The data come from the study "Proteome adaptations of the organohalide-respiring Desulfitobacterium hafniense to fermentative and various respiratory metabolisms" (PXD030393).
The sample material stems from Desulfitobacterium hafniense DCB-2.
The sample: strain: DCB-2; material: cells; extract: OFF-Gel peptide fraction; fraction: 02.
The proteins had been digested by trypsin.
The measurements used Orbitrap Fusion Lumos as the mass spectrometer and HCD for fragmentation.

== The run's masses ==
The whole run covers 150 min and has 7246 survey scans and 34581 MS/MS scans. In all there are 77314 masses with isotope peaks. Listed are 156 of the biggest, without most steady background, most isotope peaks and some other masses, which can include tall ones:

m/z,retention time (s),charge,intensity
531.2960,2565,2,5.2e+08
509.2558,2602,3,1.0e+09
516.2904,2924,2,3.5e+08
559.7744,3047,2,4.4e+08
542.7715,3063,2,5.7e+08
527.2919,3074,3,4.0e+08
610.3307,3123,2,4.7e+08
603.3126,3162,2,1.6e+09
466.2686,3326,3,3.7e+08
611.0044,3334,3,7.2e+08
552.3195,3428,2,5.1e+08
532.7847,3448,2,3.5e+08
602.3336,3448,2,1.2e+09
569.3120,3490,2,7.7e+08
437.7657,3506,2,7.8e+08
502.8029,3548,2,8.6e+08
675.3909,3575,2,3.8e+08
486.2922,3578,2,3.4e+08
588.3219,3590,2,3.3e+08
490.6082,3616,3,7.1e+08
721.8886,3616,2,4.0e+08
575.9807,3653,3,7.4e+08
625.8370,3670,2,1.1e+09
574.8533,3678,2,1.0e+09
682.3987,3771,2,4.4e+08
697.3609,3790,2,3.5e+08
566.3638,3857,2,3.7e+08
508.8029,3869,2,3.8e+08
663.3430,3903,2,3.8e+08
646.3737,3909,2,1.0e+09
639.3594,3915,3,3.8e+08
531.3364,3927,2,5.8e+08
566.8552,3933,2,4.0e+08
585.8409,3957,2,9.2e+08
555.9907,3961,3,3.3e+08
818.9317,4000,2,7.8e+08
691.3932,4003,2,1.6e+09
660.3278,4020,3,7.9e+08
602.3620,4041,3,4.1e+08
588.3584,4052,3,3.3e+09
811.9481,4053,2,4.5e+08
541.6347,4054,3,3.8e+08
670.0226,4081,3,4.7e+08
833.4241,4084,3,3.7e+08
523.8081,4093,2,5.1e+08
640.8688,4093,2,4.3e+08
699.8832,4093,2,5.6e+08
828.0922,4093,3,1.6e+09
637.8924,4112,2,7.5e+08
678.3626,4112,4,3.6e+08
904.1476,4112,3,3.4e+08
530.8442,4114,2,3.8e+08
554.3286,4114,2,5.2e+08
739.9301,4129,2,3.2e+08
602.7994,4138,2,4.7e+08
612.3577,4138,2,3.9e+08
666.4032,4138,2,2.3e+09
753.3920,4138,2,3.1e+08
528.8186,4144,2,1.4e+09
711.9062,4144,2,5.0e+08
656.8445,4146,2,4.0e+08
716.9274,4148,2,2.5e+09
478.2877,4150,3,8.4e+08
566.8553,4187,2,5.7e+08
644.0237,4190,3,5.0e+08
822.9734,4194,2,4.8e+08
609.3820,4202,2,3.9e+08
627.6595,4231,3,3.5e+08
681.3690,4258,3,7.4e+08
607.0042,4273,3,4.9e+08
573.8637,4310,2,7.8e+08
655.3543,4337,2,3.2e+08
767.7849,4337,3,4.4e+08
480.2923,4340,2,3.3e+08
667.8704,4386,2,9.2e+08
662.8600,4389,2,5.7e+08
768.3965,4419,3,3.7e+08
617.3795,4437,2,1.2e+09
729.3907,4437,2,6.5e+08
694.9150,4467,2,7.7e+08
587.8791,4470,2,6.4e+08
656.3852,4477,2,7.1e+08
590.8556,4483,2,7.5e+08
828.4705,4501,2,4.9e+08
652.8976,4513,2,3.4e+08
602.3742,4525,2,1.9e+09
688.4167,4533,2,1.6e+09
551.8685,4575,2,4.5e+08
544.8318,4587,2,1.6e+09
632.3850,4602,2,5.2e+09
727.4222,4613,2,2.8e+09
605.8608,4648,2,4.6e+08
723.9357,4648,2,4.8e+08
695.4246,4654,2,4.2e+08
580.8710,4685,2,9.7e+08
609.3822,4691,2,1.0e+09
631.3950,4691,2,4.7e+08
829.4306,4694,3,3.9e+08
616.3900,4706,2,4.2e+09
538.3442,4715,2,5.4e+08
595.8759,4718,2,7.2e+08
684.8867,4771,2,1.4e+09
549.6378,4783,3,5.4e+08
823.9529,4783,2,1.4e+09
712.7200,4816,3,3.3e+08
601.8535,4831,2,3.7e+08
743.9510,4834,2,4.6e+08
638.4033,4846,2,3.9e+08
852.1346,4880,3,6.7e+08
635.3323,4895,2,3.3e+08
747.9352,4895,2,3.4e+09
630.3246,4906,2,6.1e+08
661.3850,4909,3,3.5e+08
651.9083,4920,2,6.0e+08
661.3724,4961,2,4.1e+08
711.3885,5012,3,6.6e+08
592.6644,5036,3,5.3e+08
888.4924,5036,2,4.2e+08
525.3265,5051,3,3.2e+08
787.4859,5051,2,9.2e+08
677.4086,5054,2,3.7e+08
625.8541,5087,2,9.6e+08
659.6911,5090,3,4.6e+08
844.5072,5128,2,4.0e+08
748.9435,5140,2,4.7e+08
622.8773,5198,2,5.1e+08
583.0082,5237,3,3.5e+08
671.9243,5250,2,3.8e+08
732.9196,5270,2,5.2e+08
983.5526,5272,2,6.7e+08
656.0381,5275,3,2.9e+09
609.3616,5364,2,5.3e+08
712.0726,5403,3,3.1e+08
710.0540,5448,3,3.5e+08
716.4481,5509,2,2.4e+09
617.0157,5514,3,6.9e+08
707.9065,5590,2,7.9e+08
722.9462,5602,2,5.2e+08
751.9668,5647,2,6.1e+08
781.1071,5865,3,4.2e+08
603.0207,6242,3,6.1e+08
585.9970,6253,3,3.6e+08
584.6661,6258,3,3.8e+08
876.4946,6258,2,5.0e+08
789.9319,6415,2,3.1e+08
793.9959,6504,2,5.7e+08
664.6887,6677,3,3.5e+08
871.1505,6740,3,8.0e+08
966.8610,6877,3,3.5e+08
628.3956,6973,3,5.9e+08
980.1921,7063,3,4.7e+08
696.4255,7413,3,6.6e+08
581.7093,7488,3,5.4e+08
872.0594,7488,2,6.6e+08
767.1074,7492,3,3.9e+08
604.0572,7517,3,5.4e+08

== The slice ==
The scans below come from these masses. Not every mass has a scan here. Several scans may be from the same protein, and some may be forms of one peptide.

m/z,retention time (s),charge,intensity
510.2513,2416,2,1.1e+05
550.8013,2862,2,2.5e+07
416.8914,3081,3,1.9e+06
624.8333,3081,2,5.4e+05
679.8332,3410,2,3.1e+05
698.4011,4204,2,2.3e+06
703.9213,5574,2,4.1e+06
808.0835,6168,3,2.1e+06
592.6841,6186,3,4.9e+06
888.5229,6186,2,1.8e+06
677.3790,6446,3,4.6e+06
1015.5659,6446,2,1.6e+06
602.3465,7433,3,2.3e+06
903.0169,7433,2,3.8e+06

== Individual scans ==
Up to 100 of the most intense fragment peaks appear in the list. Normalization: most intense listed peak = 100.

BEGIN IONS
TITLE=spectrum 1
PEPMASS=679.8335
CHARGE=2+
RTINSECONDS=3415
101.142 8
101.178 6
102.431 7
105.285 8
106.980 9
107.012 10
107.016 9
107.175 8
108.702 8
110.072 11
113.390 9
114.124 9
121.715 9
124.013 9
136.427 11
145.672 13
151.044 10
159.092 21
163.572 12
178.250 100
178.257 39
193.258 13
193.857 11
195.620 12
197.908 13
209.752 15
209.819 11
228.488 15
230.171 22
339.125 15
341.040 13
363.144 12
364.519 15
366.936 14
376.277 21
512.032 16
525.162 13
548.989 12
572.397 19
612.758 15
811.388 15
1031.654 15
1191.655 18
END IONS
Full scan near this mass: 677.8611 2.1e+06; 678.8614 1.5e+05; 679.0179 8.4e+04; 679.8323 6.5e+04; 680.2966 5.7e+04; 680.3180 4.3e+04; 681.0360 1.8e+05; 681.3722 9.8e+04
Interpretation: no confident match

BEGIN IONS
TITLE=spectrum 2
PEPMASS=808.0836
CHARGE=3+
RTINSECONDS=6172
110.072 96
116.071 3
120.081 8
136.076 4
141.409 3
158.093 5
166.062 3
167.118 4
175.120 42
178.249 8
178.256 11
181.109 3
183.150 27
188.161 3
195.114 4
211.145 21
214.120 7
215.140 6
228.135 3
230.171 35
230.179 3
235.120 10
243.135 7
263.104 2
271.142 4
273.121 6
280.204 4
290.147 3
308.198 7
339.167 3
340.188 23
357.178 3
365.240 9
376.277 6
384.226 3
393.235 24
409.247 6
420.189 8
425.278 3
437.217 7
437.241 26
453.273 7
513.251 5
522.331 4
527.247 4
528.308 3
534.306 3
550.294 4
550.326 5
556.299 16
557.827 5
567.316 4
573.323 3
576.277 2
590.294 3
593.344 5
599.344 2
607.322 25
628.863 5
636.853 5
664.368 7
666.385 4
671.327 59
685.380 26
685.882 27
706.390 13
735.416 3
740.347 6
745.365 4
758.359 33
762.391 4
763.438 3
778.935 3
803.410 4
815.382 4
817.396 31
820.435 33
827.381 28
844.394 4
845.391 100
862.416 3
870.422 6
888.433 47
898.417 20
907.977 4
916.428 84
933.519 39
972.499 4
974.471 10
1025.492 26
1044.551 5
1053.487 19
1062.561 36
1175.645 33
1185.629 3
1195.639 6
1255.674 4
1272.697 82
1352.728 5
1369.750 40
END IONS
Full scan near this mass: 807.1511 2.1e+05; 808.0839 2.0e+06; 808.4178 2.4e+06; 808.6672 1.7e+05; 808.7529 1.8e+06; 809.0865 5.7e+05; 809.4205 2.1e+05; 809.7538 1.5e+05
Interpretation: [+229.1629]-YYDSSAHPPLEINVGIFDR
Match probability: 99%
What each peak is: 110.072: immonium H | 120.081: immonium F | 136.076: immonium Y | 158.093: y1-NH3 | 167.118: internal PP-CO | 175.120: y1 | 183.150: internal PL-CO | 195.114: internal PP | 211.145: internal PL | 214.120: internal NV | 215.140: internal LE-CO | 228.135: internal IN | 230.171: cleaved tag | 235.120: internal HP | 243.135: internal LE | 263.104: internal FD | 271.142: internal NVG | 273.121: y2-NH3 | 290.147: y2 | 308.198: internal PPL | 339.167: internal EIN-H2O | 340.188: internal PLE | 357.178: internal EIN | 365.240: a1 | 384.226: internal INVG | 393.235: b1 | 420.189: y3-NH3 | 437.217: y3 | 437.241: internal PPLE | 453.273: internal PLEI | 527.247: b7++ | 528.308: a2 | 550.326: internal PPLEI | 556.299: b2 | 567.316: internal PLEIN | 590.294: y5-NH3 | 607.322: y5 | 636.853: y11++ | 664.368: internal PPLEIN | 666.385: internal PLEINV | 671.327: b3 | 685.380: y12++ | 685.882: y12++ isotope | 706.390: y6 | 740.347: b4-H2O | 745.365: b11++ | 758.359: b4 | 803.410: y7-NH3 | 817.396: a5 | 820.435: y7 | 827.381: b5-H2O | 845.391: b5 | 888.433: a6 | 898.417: b6-H2O | 916.428: b6 | 933.519: y8 | 1025.492: a7 | 1044.551: y9-H2O | 1053.487: b7 | 1062.561: y9 | 1175.645: y10 | 1255.674: y11-NH3 | 1272.697: y11 | 1352.728: y12-NH3 | 1369.750: y12

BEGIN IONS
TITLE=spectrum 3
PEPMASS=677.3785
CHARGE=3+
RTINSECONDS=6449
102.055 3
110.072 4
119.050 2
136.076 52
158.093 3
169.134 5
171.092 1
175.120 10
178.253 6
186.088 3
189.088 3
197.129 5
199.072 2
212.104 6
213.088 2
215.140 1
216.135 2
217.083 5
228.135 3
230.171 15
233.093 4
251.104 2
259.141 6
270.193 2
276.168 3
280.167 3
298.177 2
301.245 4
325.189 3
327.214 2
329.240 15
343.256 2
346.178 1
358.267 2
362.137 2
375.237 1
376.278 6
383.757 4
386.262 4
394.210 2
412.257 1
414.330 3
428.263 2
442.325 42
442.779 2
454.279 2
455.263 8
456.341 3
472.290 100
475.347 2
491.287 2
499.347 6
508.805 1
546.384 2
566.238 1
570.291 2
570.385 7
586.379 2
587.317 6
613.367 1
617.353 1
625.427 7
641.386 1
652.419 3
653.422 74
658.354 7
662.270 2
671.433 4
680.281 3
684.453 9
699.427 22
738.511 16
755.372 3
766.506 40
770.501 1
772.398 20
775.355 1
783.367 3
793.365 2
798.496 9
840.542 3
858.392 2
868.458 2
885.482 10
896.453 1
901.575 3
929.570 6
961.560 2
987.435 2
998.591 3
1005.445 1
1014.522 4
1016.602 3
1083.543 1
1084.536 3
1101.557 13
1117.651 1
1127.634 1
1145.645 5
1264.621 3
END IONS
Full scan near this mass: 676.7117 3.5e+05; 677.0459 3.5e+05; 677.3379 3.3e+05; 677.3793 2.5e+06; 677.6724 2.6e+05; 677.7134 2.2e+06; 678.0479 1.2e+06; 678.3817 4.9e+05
Interpretation: [+229.1629]-VLPNLYSELNADPVTR
Match probability: 99%
What each peak is: 102.055: immonium E | 136.076: immonium Y | 158.093: y1-NH3 | 169.134: internal PV-CO | 175.120: y1 | 186.088: internal NA | 189.088: internal SE-CO | 197.129: internal PV | 199.072: internal SE-H2O | 212.104: internal PN | 213.088: internal DP | 217.083: internal SE | 228.135: y4-NH3++ | 230.171: cleaved tag | 233.093: internal YS-H2O | 251.104: internal YS | 259.141: y2-NH3 | 276.168: y2 | 280.167: internal PVT-H2O | 298.177: internal PVT | 301.245: a1 | 325.189: internal LPN | 329.240: b1 | 375.237: y3 | 414.330: a2 | 442.325: b2 | 454.279: y4-H2O | 455.263: y4-NH3 | 472.290: y4 | 570.291: y5-NH3 | 587.317: y5 | 625.427: a4 | 653.422: b4 | 658.354: y6 | 738.511: a5 | 755.372: y7-NH3 | 766.506: b5 | 772.398: y7 | 868.458: y8-NH3 | 885.482: y8 | 901.575: a6 | 929.570: b6 | 998.591: b7-H2O | 1014.522: y9 | 1016.602: b7 | 1083.543: y10-H2O | 1084.536: y10-NH3 | 1101.557: y10 | 1117.651: a8 | 1127.634: b8-H2O | 1145.645: b8 | 1264.621: y11

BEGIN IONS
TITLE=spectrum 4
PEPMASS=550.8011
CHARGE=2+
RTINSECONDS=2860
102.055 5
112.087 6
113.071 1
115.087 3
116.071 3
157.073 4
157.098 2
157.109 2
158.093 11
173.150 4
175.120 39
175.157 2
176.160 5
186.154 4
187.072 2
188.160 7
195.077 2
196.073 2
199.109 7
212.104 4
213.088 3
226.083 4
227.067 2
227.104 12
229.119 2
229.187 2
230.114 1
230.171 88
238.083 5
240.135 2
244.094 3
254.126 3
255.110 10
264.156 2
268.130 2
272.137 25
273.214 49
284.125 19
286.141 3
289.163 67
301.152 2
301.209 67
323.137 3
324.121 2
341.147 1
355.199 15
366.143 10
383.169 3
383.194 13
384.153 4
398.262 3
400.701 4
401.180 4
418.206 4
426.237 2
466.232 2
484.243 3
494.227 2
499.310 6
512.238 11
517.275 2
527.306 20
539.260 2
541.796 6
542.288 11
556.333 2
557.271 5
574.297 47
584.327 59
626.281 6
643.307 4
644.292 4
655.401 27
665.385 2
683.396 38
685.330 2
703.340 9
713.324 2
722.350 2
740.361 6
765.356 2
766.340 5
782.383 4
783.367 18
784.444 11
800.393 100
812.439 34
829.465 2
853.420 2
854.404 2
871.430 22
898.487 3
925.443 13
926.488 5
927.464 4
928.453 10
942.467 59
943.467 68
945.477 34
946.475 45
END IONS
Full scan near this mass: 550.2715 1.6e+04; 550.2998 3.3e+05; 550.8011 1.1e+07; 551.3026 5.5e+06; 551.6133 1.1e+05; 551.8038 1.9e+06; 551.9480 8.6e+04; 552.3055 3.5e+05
Interpretation: [+229.1629]-APEGVENR
Match probability: 99%
What each peak is: 102.055: immonium E | 112.087: immonium R-NH3 | 157.098: internal GV | 157.109: y1-H2O | 158.093: y1-NH3 | 175.120: y1 | 187.072: internal EG | 199.109: internal PE-CO | 226.083: internal EN-H2O | 227.104: internal PE | 229.119: internal VE | 230.171: cleaved tag | 244.094: internal EN | 268.130: internal EGV-H2O | 272.137: y2-NH3 | 273.214: a1 | 284.125: internal PEG | 286.141: internal EGV | 289.163: y2 | 301.209: b1 | 383.194: internal PEGV | 398.262: b2 | 400.701: y7++ | 401.180: y3-NH3 | 418.206: y3 | 499.310: a3 | 512.238: internal PEGVE | 517.275: y4 | 527.306: b3 | 541.796: p-H2O++ | 542.288: p-NH3++ | 556.333: a4 | 557.271: y5-NH3 | 574.297: y5 | 584.327: b4 | 626.281: internal PEGVEN | 655.401: a5 | 665.385: b5-H2O | 683.396: b5 | 685.330: y6-H2O | 703.340: y6 | 782.383: y7-H2O | 783.367: y7-NH3 | 784.444: a6 | 800.393: y7 | 812.439: b6 | 898.487: a7 | 926.488: b7

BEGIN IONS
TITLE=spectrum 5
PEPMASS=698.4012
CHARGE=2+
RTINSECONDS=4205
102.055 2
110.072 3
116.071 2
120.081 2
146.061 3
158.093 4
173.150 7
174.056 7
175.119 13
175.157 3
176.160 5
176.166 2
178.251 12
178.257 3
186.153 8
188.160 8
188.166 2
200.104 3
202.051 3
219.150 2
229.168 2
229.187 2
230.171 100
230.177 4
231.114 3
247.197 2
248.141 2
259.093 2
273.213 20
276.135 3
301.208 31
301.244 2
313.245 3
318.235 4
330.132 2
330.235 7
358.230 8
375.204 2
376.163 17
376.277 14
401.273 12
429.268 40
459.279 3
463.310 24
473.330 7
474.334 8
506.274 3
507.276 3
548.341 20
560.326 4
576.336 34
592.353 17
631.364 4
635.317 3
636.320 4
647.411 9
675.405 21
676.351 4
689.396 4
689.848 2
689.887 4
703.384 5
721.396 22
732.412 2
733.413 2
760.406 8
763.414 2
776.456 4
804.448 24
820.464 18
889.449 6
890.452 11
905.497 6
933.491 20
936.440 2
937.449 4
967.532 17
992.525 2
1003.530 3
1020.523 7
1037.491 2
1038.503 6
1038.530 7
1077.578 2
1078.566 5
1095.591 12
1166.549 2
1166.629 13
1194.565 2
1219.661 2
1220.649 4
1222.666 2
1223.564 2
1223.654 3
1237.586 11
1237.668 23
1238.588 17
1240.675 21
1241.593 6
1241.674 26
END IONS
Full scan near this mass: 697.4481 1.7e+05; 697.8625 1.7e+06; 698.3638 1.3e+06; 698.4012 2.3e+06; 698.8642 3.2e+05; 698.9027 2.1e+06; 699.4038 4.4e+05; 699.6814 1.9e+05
Interpretation: [+229.1629]-AQFVEESK[+229.1629]
Match probability: 99%
What each peak is: 102.055: immonium E | 120.081: immonium F | 230.171: cleaved tag | 248.141: internal QF-CO | 259.093: internal EE | 273.213: a1 | 276.135: internal QF | 301.208: b1 | 375.204: internal QFV | 376.277: y1 | 401.273: a2 | 429.268: b2 | 463.310: y2 | 548.341: a3 | 576.336: b3 | 592.353: y3 | 647.411: a4 | 675.405: b4 | 689.396: p-H2O++ | 689.887: p-NH3++ | 703.384: y4-H2O | 721.396: y4 | 776.456: a5 | 804.448: b5 | 820.464: y5 | 905.497: a6 | 933.491: b6 | 967.532: y6 | 992.525: a7 | 1020.523: b7 | 1077.578: y7-H2O | 1078.566: y7-NH3 | 1095.591: y7

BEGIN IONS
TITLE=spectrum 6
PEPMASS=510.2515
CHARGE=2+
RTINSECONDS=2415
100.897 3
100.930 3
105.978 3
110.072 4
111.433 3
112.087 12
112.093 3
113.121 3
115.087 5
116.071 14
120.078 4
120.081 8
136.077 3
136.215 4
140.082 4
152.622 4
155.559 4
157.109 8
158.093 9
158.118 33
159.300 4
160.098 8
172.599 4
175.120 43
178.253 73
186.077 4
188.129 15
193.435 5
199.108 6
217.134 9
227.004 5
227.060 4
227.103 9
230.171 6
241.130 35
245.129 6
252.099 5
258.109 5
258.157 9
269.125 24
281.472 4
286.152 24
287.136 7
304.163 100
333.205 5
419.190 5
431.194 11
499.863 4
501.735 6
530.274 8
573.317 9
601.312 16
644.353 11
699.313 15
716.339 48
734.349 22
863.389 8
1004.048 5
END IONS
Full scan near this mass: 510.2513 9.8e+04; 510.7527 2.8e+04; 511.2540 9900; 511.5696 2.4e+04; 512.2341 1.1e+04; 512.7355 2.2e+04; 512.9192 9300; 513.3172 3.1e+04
Interpretation: REPFADER
Match probability: 99%
What each peak is: 112.087: immonium R-NH3 | 120.081: immonium F | 157.109: y1-H2O | 158.093: y1-NH3 | 175.120: y1 | 199.108: internal EP-CO | 217.134: internal PF-CO | 227.103: internal EP | 245.129: internal PF | 258.157: a2 | 269.125: b2-NH3 | 286.152: b2 | 287.136: y2-NH3 | 304.163: y2 | 419.190: y3 | 431.194: internal PFAD | 501.735: p-NH3++ | 530.274: b4 | 573.317: a5 | 601.312: b5 | 699.313: b6-NH3 | 716.339: b6 | 734.349: y6 | 863.389: y7

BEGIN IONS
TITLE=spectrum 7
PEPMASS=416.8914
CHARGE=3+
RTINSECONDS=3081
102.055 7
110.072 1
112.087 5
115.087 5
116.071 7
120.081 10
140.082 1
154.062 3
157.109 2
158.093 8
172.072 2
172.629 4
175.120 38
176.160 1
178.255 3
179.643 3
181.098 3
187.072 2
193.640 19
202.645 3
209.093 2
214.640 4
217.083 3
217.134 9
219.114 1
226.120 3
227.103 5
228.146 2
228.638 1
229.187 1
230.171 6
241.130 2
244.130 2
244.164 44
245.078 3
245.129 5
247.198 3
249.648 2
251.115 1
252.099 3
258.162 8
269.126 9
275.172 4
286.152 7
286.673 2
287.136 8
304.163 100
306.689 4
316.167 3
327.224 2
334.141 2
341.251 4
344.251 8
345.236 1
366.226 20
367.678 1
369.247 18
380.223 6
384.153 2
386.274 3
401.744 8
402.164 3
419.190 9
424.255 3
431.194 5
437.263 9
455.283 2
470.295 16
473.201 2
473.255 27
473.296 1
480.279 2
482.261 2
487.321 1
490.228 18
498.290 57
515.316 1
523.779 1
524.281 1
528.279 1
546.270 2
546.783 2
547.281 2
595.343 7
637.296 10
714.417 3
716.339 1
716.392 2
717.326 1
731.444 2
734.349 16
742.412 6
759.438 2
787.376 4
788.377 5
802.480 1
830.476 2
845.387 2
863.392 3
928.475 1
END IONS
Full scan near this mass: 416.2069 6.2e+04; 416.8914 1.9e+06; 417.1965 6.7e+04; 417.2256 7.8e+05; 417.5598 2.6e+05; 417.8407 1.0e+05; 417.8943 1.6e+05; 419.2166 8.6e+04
Relative to scan 6, this peptide measures about 229.16 Da heavier. The peaks in common include scan 6's y1, y2, y3, y6 and y7. Moved by the same mass: that scan's b2 to 515.316, b4 to 759.438, b5 to 830.476.
Interpretation: [+229.1629]-REPFADER
Match probability: 99%
What each peak is: 102.055: immonium E | 112.087: immonium R-NH3 | 120.081: immonium F | 157.109: y1-H2O | 158.093: y1-NH3 | 175.120: y1 | 187.072: internal AD | 193.640: b1++ | 209.093: internal EP-H2O | 217.083: internal DE-CO | 217.134: internal PF-CO | 219.114: internal FA | 227.103: internal EP | 230.171: cleaved tag | 245.078: internal DE | 245.129: internal PF | 249.648: b2-NH3++ | 258.162: b2++ | 286.152: y2-H2O | 287.136: y2-NH3 | 304.163: y2 | 306.689: b3++ | 316.167: internal PFA | 334.141: internal FAD | 367.678: y6++ | 380.223: b4++ | 386.274: b1 | 402.164: y3-NH3 | 419.190: y3 | 431.194: internal PFAD | 473.201: y4-NH3 | 473.255: b6++ | 487.321: a2 | 490.228: y4 | 498.290: b2-NH3 | 515.316: b2 | 595.343: b3-NH3 | 637.296: y5 | 716.339: y6-H2O | 717.326: y6-NH3 | 731.444: a4 | 734.349: y6 | 742.412: b4-NH3 | 759.438: b4 | 802.480: a5 | 830.476: b5 | 845.387: y7-H2O | 863.392: y7 | 928.475: b6-NH3

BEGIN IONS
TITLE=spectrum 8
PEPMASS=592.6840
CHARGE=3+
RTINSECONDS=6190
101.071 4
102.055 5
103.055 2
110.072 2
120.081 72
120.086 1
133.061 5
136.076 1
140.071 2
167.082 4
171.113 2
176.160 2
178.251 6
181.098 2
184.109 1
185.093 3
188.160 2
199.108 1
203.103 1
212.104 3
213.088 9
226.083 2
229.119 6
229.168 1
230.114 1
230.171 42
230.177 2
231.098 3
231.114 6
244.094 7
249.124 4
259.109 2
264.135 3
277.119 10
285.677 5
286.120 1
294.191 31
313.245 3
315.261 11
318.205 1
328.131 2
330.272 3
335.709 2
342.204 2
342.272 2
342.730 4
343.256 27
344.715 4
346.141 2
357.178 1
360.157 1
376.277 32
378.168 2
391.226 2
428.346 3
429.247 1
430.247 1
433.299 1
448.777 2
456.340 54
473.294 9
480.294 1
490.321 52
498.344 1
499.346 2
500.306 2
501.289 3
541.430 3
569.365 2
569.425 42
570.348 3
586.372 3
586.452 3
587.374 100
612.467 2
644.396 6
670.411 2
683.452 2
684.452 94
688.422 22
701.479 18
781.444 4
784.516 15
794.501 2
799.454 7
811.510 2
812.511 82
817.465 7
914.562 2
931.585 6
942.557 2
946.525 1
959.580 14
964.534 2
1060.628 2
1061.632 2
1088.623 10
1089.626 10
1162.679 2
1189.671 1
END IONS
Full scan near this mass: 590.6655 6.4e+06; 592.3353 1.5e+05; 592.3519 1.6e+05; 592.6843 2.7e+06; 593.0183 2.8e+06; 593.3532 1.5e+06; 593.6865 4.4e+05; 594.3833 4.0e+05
Interpretation: [+229.1629]-ILLDQFETPNK[+229.1629]
Match probability: 99%
What each peak is: 101.071: immonium Q | 102.055: immonium E | 120.081: immonium F | 171.113: internal TP-CO | 181.098: internal TP-H2O | 184.109: internal PN-CO | 199.108: internal TP | 203.103: internal ET-CO | 212.104: internal PN | 213.088: internal ET-H2O | 229.119: internal LD | 230.171: cleaved tag | 231.098: internal ET | 244.094: internal DQ | 249.124: internal FE-CO | 259.109: internal FE-H2O | 277.119: internal FE | 285.677: y3-NH3++ | 294.191: y3++ | 315.261: a1 | 335.709: y4-H2O++ | 342.204: internal LLD | 343.256: b1 | 344.715: y4++ | 357.178: internal LDQ | 360.157: internal FET-H2O | 376.277: y1 | 378.168: internal FET | 428.346: a2 | 456.340: b2 | 473.294: y2-NH3 | 490.321: y2 | 541.430: a3 | 569.365: y3-H2O | 569.425: b3 | 570.348: y3-NH3 | 587.374: y3 | 670.411: y4-H2O | 684.452: b4 | 688.422: y4 | 784.516: a5 | 794.501: b5-H2O | 799.454: y5-H2O | 812.511: b5 | 817.465: y5 | 931.585: a6 | 942.557: b6-NH3 | 946.525: y6-H2O | 959.580: b6 | 964.534: y6 | 1060.628: a7 | 1061.632: a7 isotope | 1088.623: b7 | 1089.626: b7 isotope | 1189.671: b8

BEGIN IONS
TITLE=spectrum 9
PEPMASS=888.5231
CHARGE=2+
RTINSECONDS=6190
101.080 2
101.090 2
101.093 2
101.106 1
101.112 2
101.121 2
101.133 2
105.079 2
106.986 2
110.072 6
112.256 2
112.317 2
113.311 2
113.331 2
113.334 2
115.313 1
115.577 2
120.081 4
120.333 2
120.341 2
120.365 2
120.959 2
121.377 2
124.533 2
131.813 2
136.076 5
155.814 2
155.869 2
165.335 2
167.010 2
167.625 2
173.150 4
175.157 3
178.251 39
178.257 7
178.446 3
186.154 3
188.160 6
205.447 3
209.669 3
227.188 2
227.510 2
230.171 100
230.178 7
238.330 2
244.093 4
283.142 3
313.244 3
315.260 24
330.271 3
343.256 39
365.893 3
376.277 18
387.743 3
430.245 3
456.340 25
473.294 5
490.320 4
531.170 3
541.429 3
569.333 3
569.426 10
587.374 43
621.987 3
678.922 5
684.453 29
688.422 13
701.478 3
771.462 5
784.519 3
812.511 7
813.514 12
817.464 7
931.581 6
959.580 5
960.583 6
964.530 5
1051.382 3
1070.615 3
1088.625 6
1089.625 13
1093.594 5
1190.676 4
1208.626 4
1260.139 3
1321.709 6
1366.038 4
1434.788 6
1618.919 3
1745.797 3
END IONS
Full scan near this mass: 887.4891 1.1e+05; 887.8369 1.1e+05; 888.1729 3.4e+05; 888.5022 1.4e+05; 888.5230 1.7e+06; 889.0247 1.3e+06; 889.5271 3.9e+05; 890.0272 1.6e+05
The same neutral mass as scan 8, at another charge and at about the same time. Recurring here: scan 8's b6, b7, y1, y2, y3, y4, y5 and y6.
Interpretation: [+229.1629]-ILLDQFETPNK[+229.1629]
Match probability: 99%
What each peak is: 120.081: immonium F | 230.171: cleaved tag | 244.093: internal DQ | 315.260: a1 | 343.256: b1 | 376.277: y1 | 456.340: b2 | 473.294: y2-NH3 | 490.320: y2 | 541.429: a3 | 569.426: b3 | 587.374: y3 | 684.453: b4 | 688.422: y4 | 784.519: a5 | 812.511: b5 | 817.464: y5 | 931.581: a6 | 959.580: b6 | 960.583: b6 isotope | 964.530: y6 | 1070.615: b7-H2O | 1088.625: b7

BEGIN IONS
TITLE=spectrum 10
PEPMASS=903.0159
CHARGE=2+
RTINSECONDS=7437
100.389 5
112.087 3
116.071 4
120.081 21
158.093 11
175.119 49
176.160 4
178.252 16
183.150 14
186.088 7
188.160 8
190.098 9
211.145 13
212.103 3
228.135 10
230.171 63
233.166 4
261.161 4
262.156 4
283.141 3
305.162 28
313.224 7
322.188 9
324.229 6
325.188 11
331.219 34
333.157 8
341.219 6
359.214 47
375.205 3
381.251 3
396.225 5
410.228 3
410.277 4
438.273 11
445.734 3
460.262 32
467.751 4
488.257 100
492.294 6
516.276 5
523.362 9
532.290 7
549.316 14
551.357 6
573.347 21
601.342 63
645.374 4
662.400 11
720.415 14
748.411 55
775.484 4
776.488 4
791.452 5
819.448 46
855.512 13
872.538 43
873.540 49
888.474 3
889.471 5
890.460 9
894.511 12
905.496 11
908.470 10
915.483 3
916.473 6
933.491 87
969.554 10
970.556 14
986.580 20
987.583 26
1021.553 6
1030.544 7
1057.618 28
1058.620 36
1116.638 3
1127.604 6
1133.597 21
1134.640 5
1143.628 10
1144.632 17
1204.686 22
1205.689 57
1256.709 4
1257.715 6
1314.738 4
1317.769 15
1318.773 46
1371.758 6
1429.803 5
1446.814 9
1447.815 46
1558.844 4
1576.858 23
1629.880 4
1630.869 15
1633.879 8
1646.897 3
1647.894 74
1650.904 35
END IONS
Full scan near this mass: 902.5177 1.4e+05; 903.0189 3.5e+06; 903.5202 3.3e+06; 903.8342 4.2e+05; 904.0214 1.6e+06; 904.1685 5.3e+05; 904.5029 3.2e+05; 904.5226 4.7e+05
Interpretation: [+229.1629]-EELFANPLLGGIFR
Match probability: 99%
What each peak is: 112.087: immonium R-NH3 | 120.081: immonium F | 158.093: y1-NH3 | 175.119: y1 | 183.150: internal PL-CO | 186.088: internal AN | 211.145: internal PL | 212.103: internal NP | 228.135: internal LGG | 230.171: cleaved tag | 233.166: internal LF-CO | 261.161: internal LF | 283.141: internal ANP | 305.162: y2-NH3 | 322.188: y2 | 324.229: internal PLL | 325.188: internal NPL | 331.219: a1 | 333.157: internal FAN | 341.219: internal LLGG | 359.214: b1 | 375.205: internal GGIF | 381.251: internal PLLG | 396.225: internal ANPL | 438.273: internal NPLL | 460.262: a2 | 488.257: b2 | 492.294: y4 | 532.290: y5-NH3 | 549.316: y5 | 551.357: internal PLLGGI | 573.347: a3 | 601.342: b3 | 645.374: y6-NH3 | 662.400: y6 | 720.415: a4 | 748.411: b4 | 775.484: y7 | 791.452: a5 | 819.448: b5 | 855.512: y8-NH3 | 872.538: y8 | 905.496: a6 | 915.483: b6-H2O | 933.491: b6 | 969.554: y9-NH3 | 986.580: y9 | 1030.544: b7 | 1057.618: y10 | 1058.620: y10 isotope | 1143.628: b8 | 1204.686: y11 | 1256.709: b9 | 1257.715: b9 isotope | 1317.769: y12 | 1446.814: y13

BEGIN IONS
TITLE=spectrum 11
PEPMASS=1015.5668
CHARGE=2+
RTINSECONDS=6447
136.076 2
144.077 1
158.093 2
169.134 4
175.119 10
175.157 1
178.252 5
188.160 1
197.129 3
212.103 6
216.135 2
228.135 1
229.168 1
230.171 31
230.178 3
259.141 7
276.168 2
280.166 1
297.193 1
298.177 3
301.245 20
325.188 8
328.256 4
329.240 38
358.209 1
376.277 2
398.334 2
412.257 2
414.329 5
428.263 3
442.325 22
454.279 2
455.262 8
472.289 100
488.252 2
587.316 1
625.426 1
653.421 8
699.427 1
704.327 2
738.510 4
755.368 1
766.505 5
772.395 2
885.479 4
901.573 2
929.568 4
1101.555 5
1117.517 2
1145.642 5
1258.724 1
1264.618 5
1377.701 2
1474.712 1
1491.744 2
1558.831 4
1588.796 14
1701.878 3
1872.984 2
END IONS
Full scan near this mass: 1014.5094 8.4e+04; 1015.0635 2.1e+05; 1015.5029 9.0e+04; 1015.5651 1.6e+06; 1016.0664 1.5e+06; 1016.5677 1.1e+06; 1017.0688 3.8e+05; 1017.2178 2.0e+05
Same neutral mass as scan 3, in a different charge state and at about the same time. Shared peaks include scan 3's y1, y2, y4, y5, y7, y8, y10 and y11.
Interpretation: [+229.1629]-VLPNLYSELNADPVTR
Match probability: 99%
What each peak is: 136.076: immonium Y | 158.093: y1-NH3 | 169.134: internal PV-CO | 175.119: y1 | 197.129: internal PV | 212.103: internal PN | 228.135: internal NL | 230.171: cleaved tag | 259.141: y2-NH3 | 276.168: y2 | 280.166: internal PVT-H2O | 298.177: internal PVT | 301.245: a1 | 325.188: internal LPN | 329.240: b1 | 358.209: y3-NH3 | 414.329: a2 | 442.325: b2 | 454.279: y4-H2O | 455.262: y4-NH3 | 472.289: y4 | 488.252: internal PNLY | 587.316: y5 | 625.426: a4 | 653.421: b4 | 704.327: internal PNLYSE | 738.510: a5 | 755.368: y7-NH3 | 766.505: b5 | 772.395: y7 | 885.479: y8 | 901.573: a6 | 929.568: b6 | 1101.555: y10 | 1145.642: b8 | 1258.724: b9 | 1264.618: y11 | 1377.701: y12 | 1474.712: y13-NH3 | 1491.744: y13 | 1558.831: b12 | 1588.796: y14 | 1701.878: y15

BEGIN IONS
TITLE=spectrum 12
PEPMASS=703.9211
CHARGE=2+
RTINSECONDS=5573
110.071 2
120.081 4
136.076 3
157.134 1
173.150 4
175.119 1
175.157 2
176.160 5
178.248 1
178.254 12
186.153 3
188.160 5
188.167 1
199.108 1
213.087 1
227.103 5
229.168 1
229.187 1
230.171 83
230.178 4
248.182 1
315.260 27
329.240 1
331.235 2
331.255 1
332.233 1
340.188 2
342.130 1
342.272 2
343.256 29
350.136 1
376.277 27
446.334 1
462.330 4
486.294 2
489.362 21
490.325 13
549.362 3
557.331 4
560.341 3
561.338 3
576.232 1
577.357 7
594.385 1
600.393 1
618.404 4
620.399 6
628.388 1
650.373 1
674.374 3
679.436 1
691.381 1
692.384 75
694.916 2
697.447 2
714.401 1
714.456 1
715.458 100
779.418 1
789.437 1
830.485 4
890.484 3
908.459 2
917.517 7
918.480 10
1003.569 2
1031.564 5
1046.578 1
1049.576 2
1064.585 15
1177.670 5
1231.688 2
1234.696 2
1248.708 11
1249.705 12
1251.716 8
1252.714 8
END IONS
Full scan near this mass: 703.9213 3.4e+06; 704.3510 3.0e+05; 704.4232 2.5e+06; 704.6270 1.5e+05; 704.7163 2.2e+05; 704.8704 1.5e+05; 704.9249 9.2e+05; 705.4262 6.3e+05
Interpretation: [+229.1629]-IFSDPELK[+229.1629]
Match probability: 99%
What each peak is: 120.081: immonium F | 199.108: internal PE-CO | 213.087: internal DP | 227.103: internal PE | 230.171: cleaved tag | 315.260: a1 | 340.188: internal PEL | 342.130: internal DPE | 343.256: b1 | 350.136: internal FSD | 376.277: y1 | 462.330: a2 | 489.362: y2 | 490.325: b2 | 549.362: a3 | 577.357: b3 | 600.393: y3-H2O | 618.404: y3 | 674.374: b4-H2O | 692.384: b4 | 694.916: p-H2O++ | 697.447: y4-H2O | 715.458: y4 | 789.437: b5 | 830.485: y5 | 890.484: a6 | 917.517: y6 | 918.480: b6 | 1003.569: a7 | 1031.564: b7 | 1046.578: y7-H2O | 1064.585: y7

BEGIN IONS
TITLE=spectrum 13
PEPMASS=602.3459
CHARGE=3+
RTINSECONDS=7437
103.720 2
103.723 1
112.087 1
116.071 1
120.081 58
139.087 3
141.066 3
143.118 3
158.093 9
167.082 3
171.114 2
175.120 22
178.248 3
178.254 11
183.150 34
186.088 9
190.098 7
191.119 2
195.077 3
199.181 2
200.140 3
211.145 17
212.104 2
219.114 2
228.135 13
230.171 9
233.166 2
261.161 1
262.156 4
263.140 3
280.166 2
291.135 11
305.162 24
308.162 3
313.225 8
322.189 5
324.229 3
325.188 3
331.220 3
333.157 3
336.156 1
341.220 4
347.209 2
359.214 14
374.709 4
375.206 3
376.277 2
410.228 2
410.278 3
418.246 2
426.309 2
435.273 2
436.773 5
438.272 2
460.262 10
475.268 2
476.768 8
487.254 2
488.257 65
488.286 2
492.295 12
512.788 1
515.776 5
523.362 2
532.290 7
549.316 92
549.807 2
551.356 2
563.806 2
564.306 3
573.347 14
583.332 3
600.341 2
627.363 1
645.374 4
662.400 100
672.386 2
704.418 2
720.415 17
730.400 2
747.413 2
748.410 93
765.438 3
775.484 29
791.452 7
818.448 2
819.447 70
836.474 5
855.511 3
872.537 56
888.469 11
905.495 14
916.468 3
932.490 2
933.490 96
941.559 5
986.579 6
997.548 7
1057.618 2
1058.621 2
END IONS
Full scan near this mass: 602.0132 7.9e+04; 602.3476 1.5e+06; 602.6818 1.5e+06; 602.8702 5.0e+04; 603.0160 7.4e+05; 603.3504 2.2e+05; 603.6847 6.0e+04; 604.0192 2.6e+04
Same neutral mass as scan 10, in a different charge state and at about the same time. Recurring here: scan 10's y2, y4, y5, y6, y7, y8, y9 and y10.
Interpretation: [+229.1629]-EELFANPLLGGIFR
Match probability: 99%
What each peak is: 112.087: immonium R-NH3 | 120.081: immonium F | 143.118: internal LG-CO | 158.093: y1-NH3 | 171.114: internal LG | 175.120: y1 | 183.150: internal PL-CO | 186.088: internal AN | 191.119: internal FA-CO | 211.145: internal PL | 212.104: internal NP | 219.114: internal FA | 228.135: internal LGG | 230.171: cleaved tag | 233.166: internal LF-CO | 261.161: internal LF | 305.162: y2-NH3 | 322.189: y2 | 324.229: internal PLL | 325.188: internal NPL | 331.220: a1 | 333.157: internal FAN | 341.220: internal LLGG | 359.214: b1 | 375.206: internal GGIF | 418.246: y3-NH3 | 435.273: y3 | 436.773: y8++ | 438.272: internal NPLL | 460.262: a2 | 475.268: y4-NH3 | 488.257: b2 | 492.295: y4 | 532.290: y5-NH3 | 549.316: y5 | 551.356: internal PLLGGI | 573.347: a3 | 583.332: b3-H2O | 645.374: y6-NH3 | 662.400: y6 | 720.415: a4 | 730.400: b4-H2O | 748.410: b4 | 775.484: y7 | 791.452: a5 | 819.447: b5 | 855.511: y8-NH3 | 872.537: y8 | 905.495: a6 | 916.468: b6-NH3 | 933.490: b6 | 986.579: y9 | 1057.618: y10

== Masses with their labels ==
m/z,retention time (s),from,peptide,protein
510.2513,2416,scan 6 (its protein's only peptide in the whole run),REPFADER,"dTDP-4-dehydrorhamnose 3,5-epimerase (B8FTT7) (rests on one peptide)"
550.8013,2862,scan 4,[+229.1629]-APEGVENR,1-acyl-sn-glycerol-3-phosphate acyltransferase (B8G2Q4)
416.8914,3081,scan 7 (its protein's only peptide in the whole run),[+229.1629]-REPFADER,"dTDP-4-dehydrorhamnose 3,5-epimerase (B8FTT7) (rests on one peptide)"
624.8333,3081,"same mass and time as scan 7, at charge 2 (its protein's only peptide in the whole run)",[+229.1629]-REPFADER,"dTDP-4-dehydrorhamnose 3,5-epimerase (B8FTT7) (rests on one peptide)"
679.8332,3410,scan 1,unassigned,-
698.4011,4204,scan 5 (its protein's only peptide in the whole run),[+229.1629]-AQFVEESK[+229.1629],FMN-binding domain protein (B8FRN1) (rests on one peptide)
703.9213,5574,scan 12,[+229.1629]-IFSDPELK[+229.1629],phospholipase D (B8FYT7)
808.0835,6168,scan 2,[+229.1629]-YYDSSAHPPLEINVGIFDR,phospholipase D (B8FYT7)
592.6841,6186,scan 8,[+229.1629]-ILLDQFETPNK[+229.1629],phospholipase D (B8FYT7)
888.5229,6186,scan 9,[+229.1629]-ILLDQFETPNK[+229.1629],phospholipase D (B8FYT7)
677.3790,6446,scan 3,[+229.1629]-VLPNLYSELNADPVTR,Uroporphyrinogen decarboxylase (URO-D) domain-containing protein (B8FSB3)
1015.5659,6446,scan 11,[+229.1629]-VLPNLYSELNADPVTR,Uroporphyrinogen decarboxylase (URO-D) domain-containing protein (B8FSB3)
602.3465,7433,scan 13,[+229.1629]-EELFANPLLGGIFR,1-acyl-sn-glycerol-3-phosphate acyltransferase (B8G2Q4)
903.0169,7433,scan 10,[+229.1629]-EELFANPLLGGIFR,1-acyl-sn-glycerol-3-phosphate acyltransferase (B8G2Q4)

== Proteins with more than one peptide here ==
- Scans 2, 8, 9 and 12: 3 peptides of phospholipase D (Dhaf_2987, B8FYT7). These scans cover residues 71-78, 93-103 and 276-294 of its 349 residues.
- Scans 4, 10 and 13: 2 peptides of 1-acyl-sn-glycerol-3-phosphate acyltransferase (Dhaf_3386, B8G2Q4). These scans cover residues 63-76 and 172-179 of its 196 residues.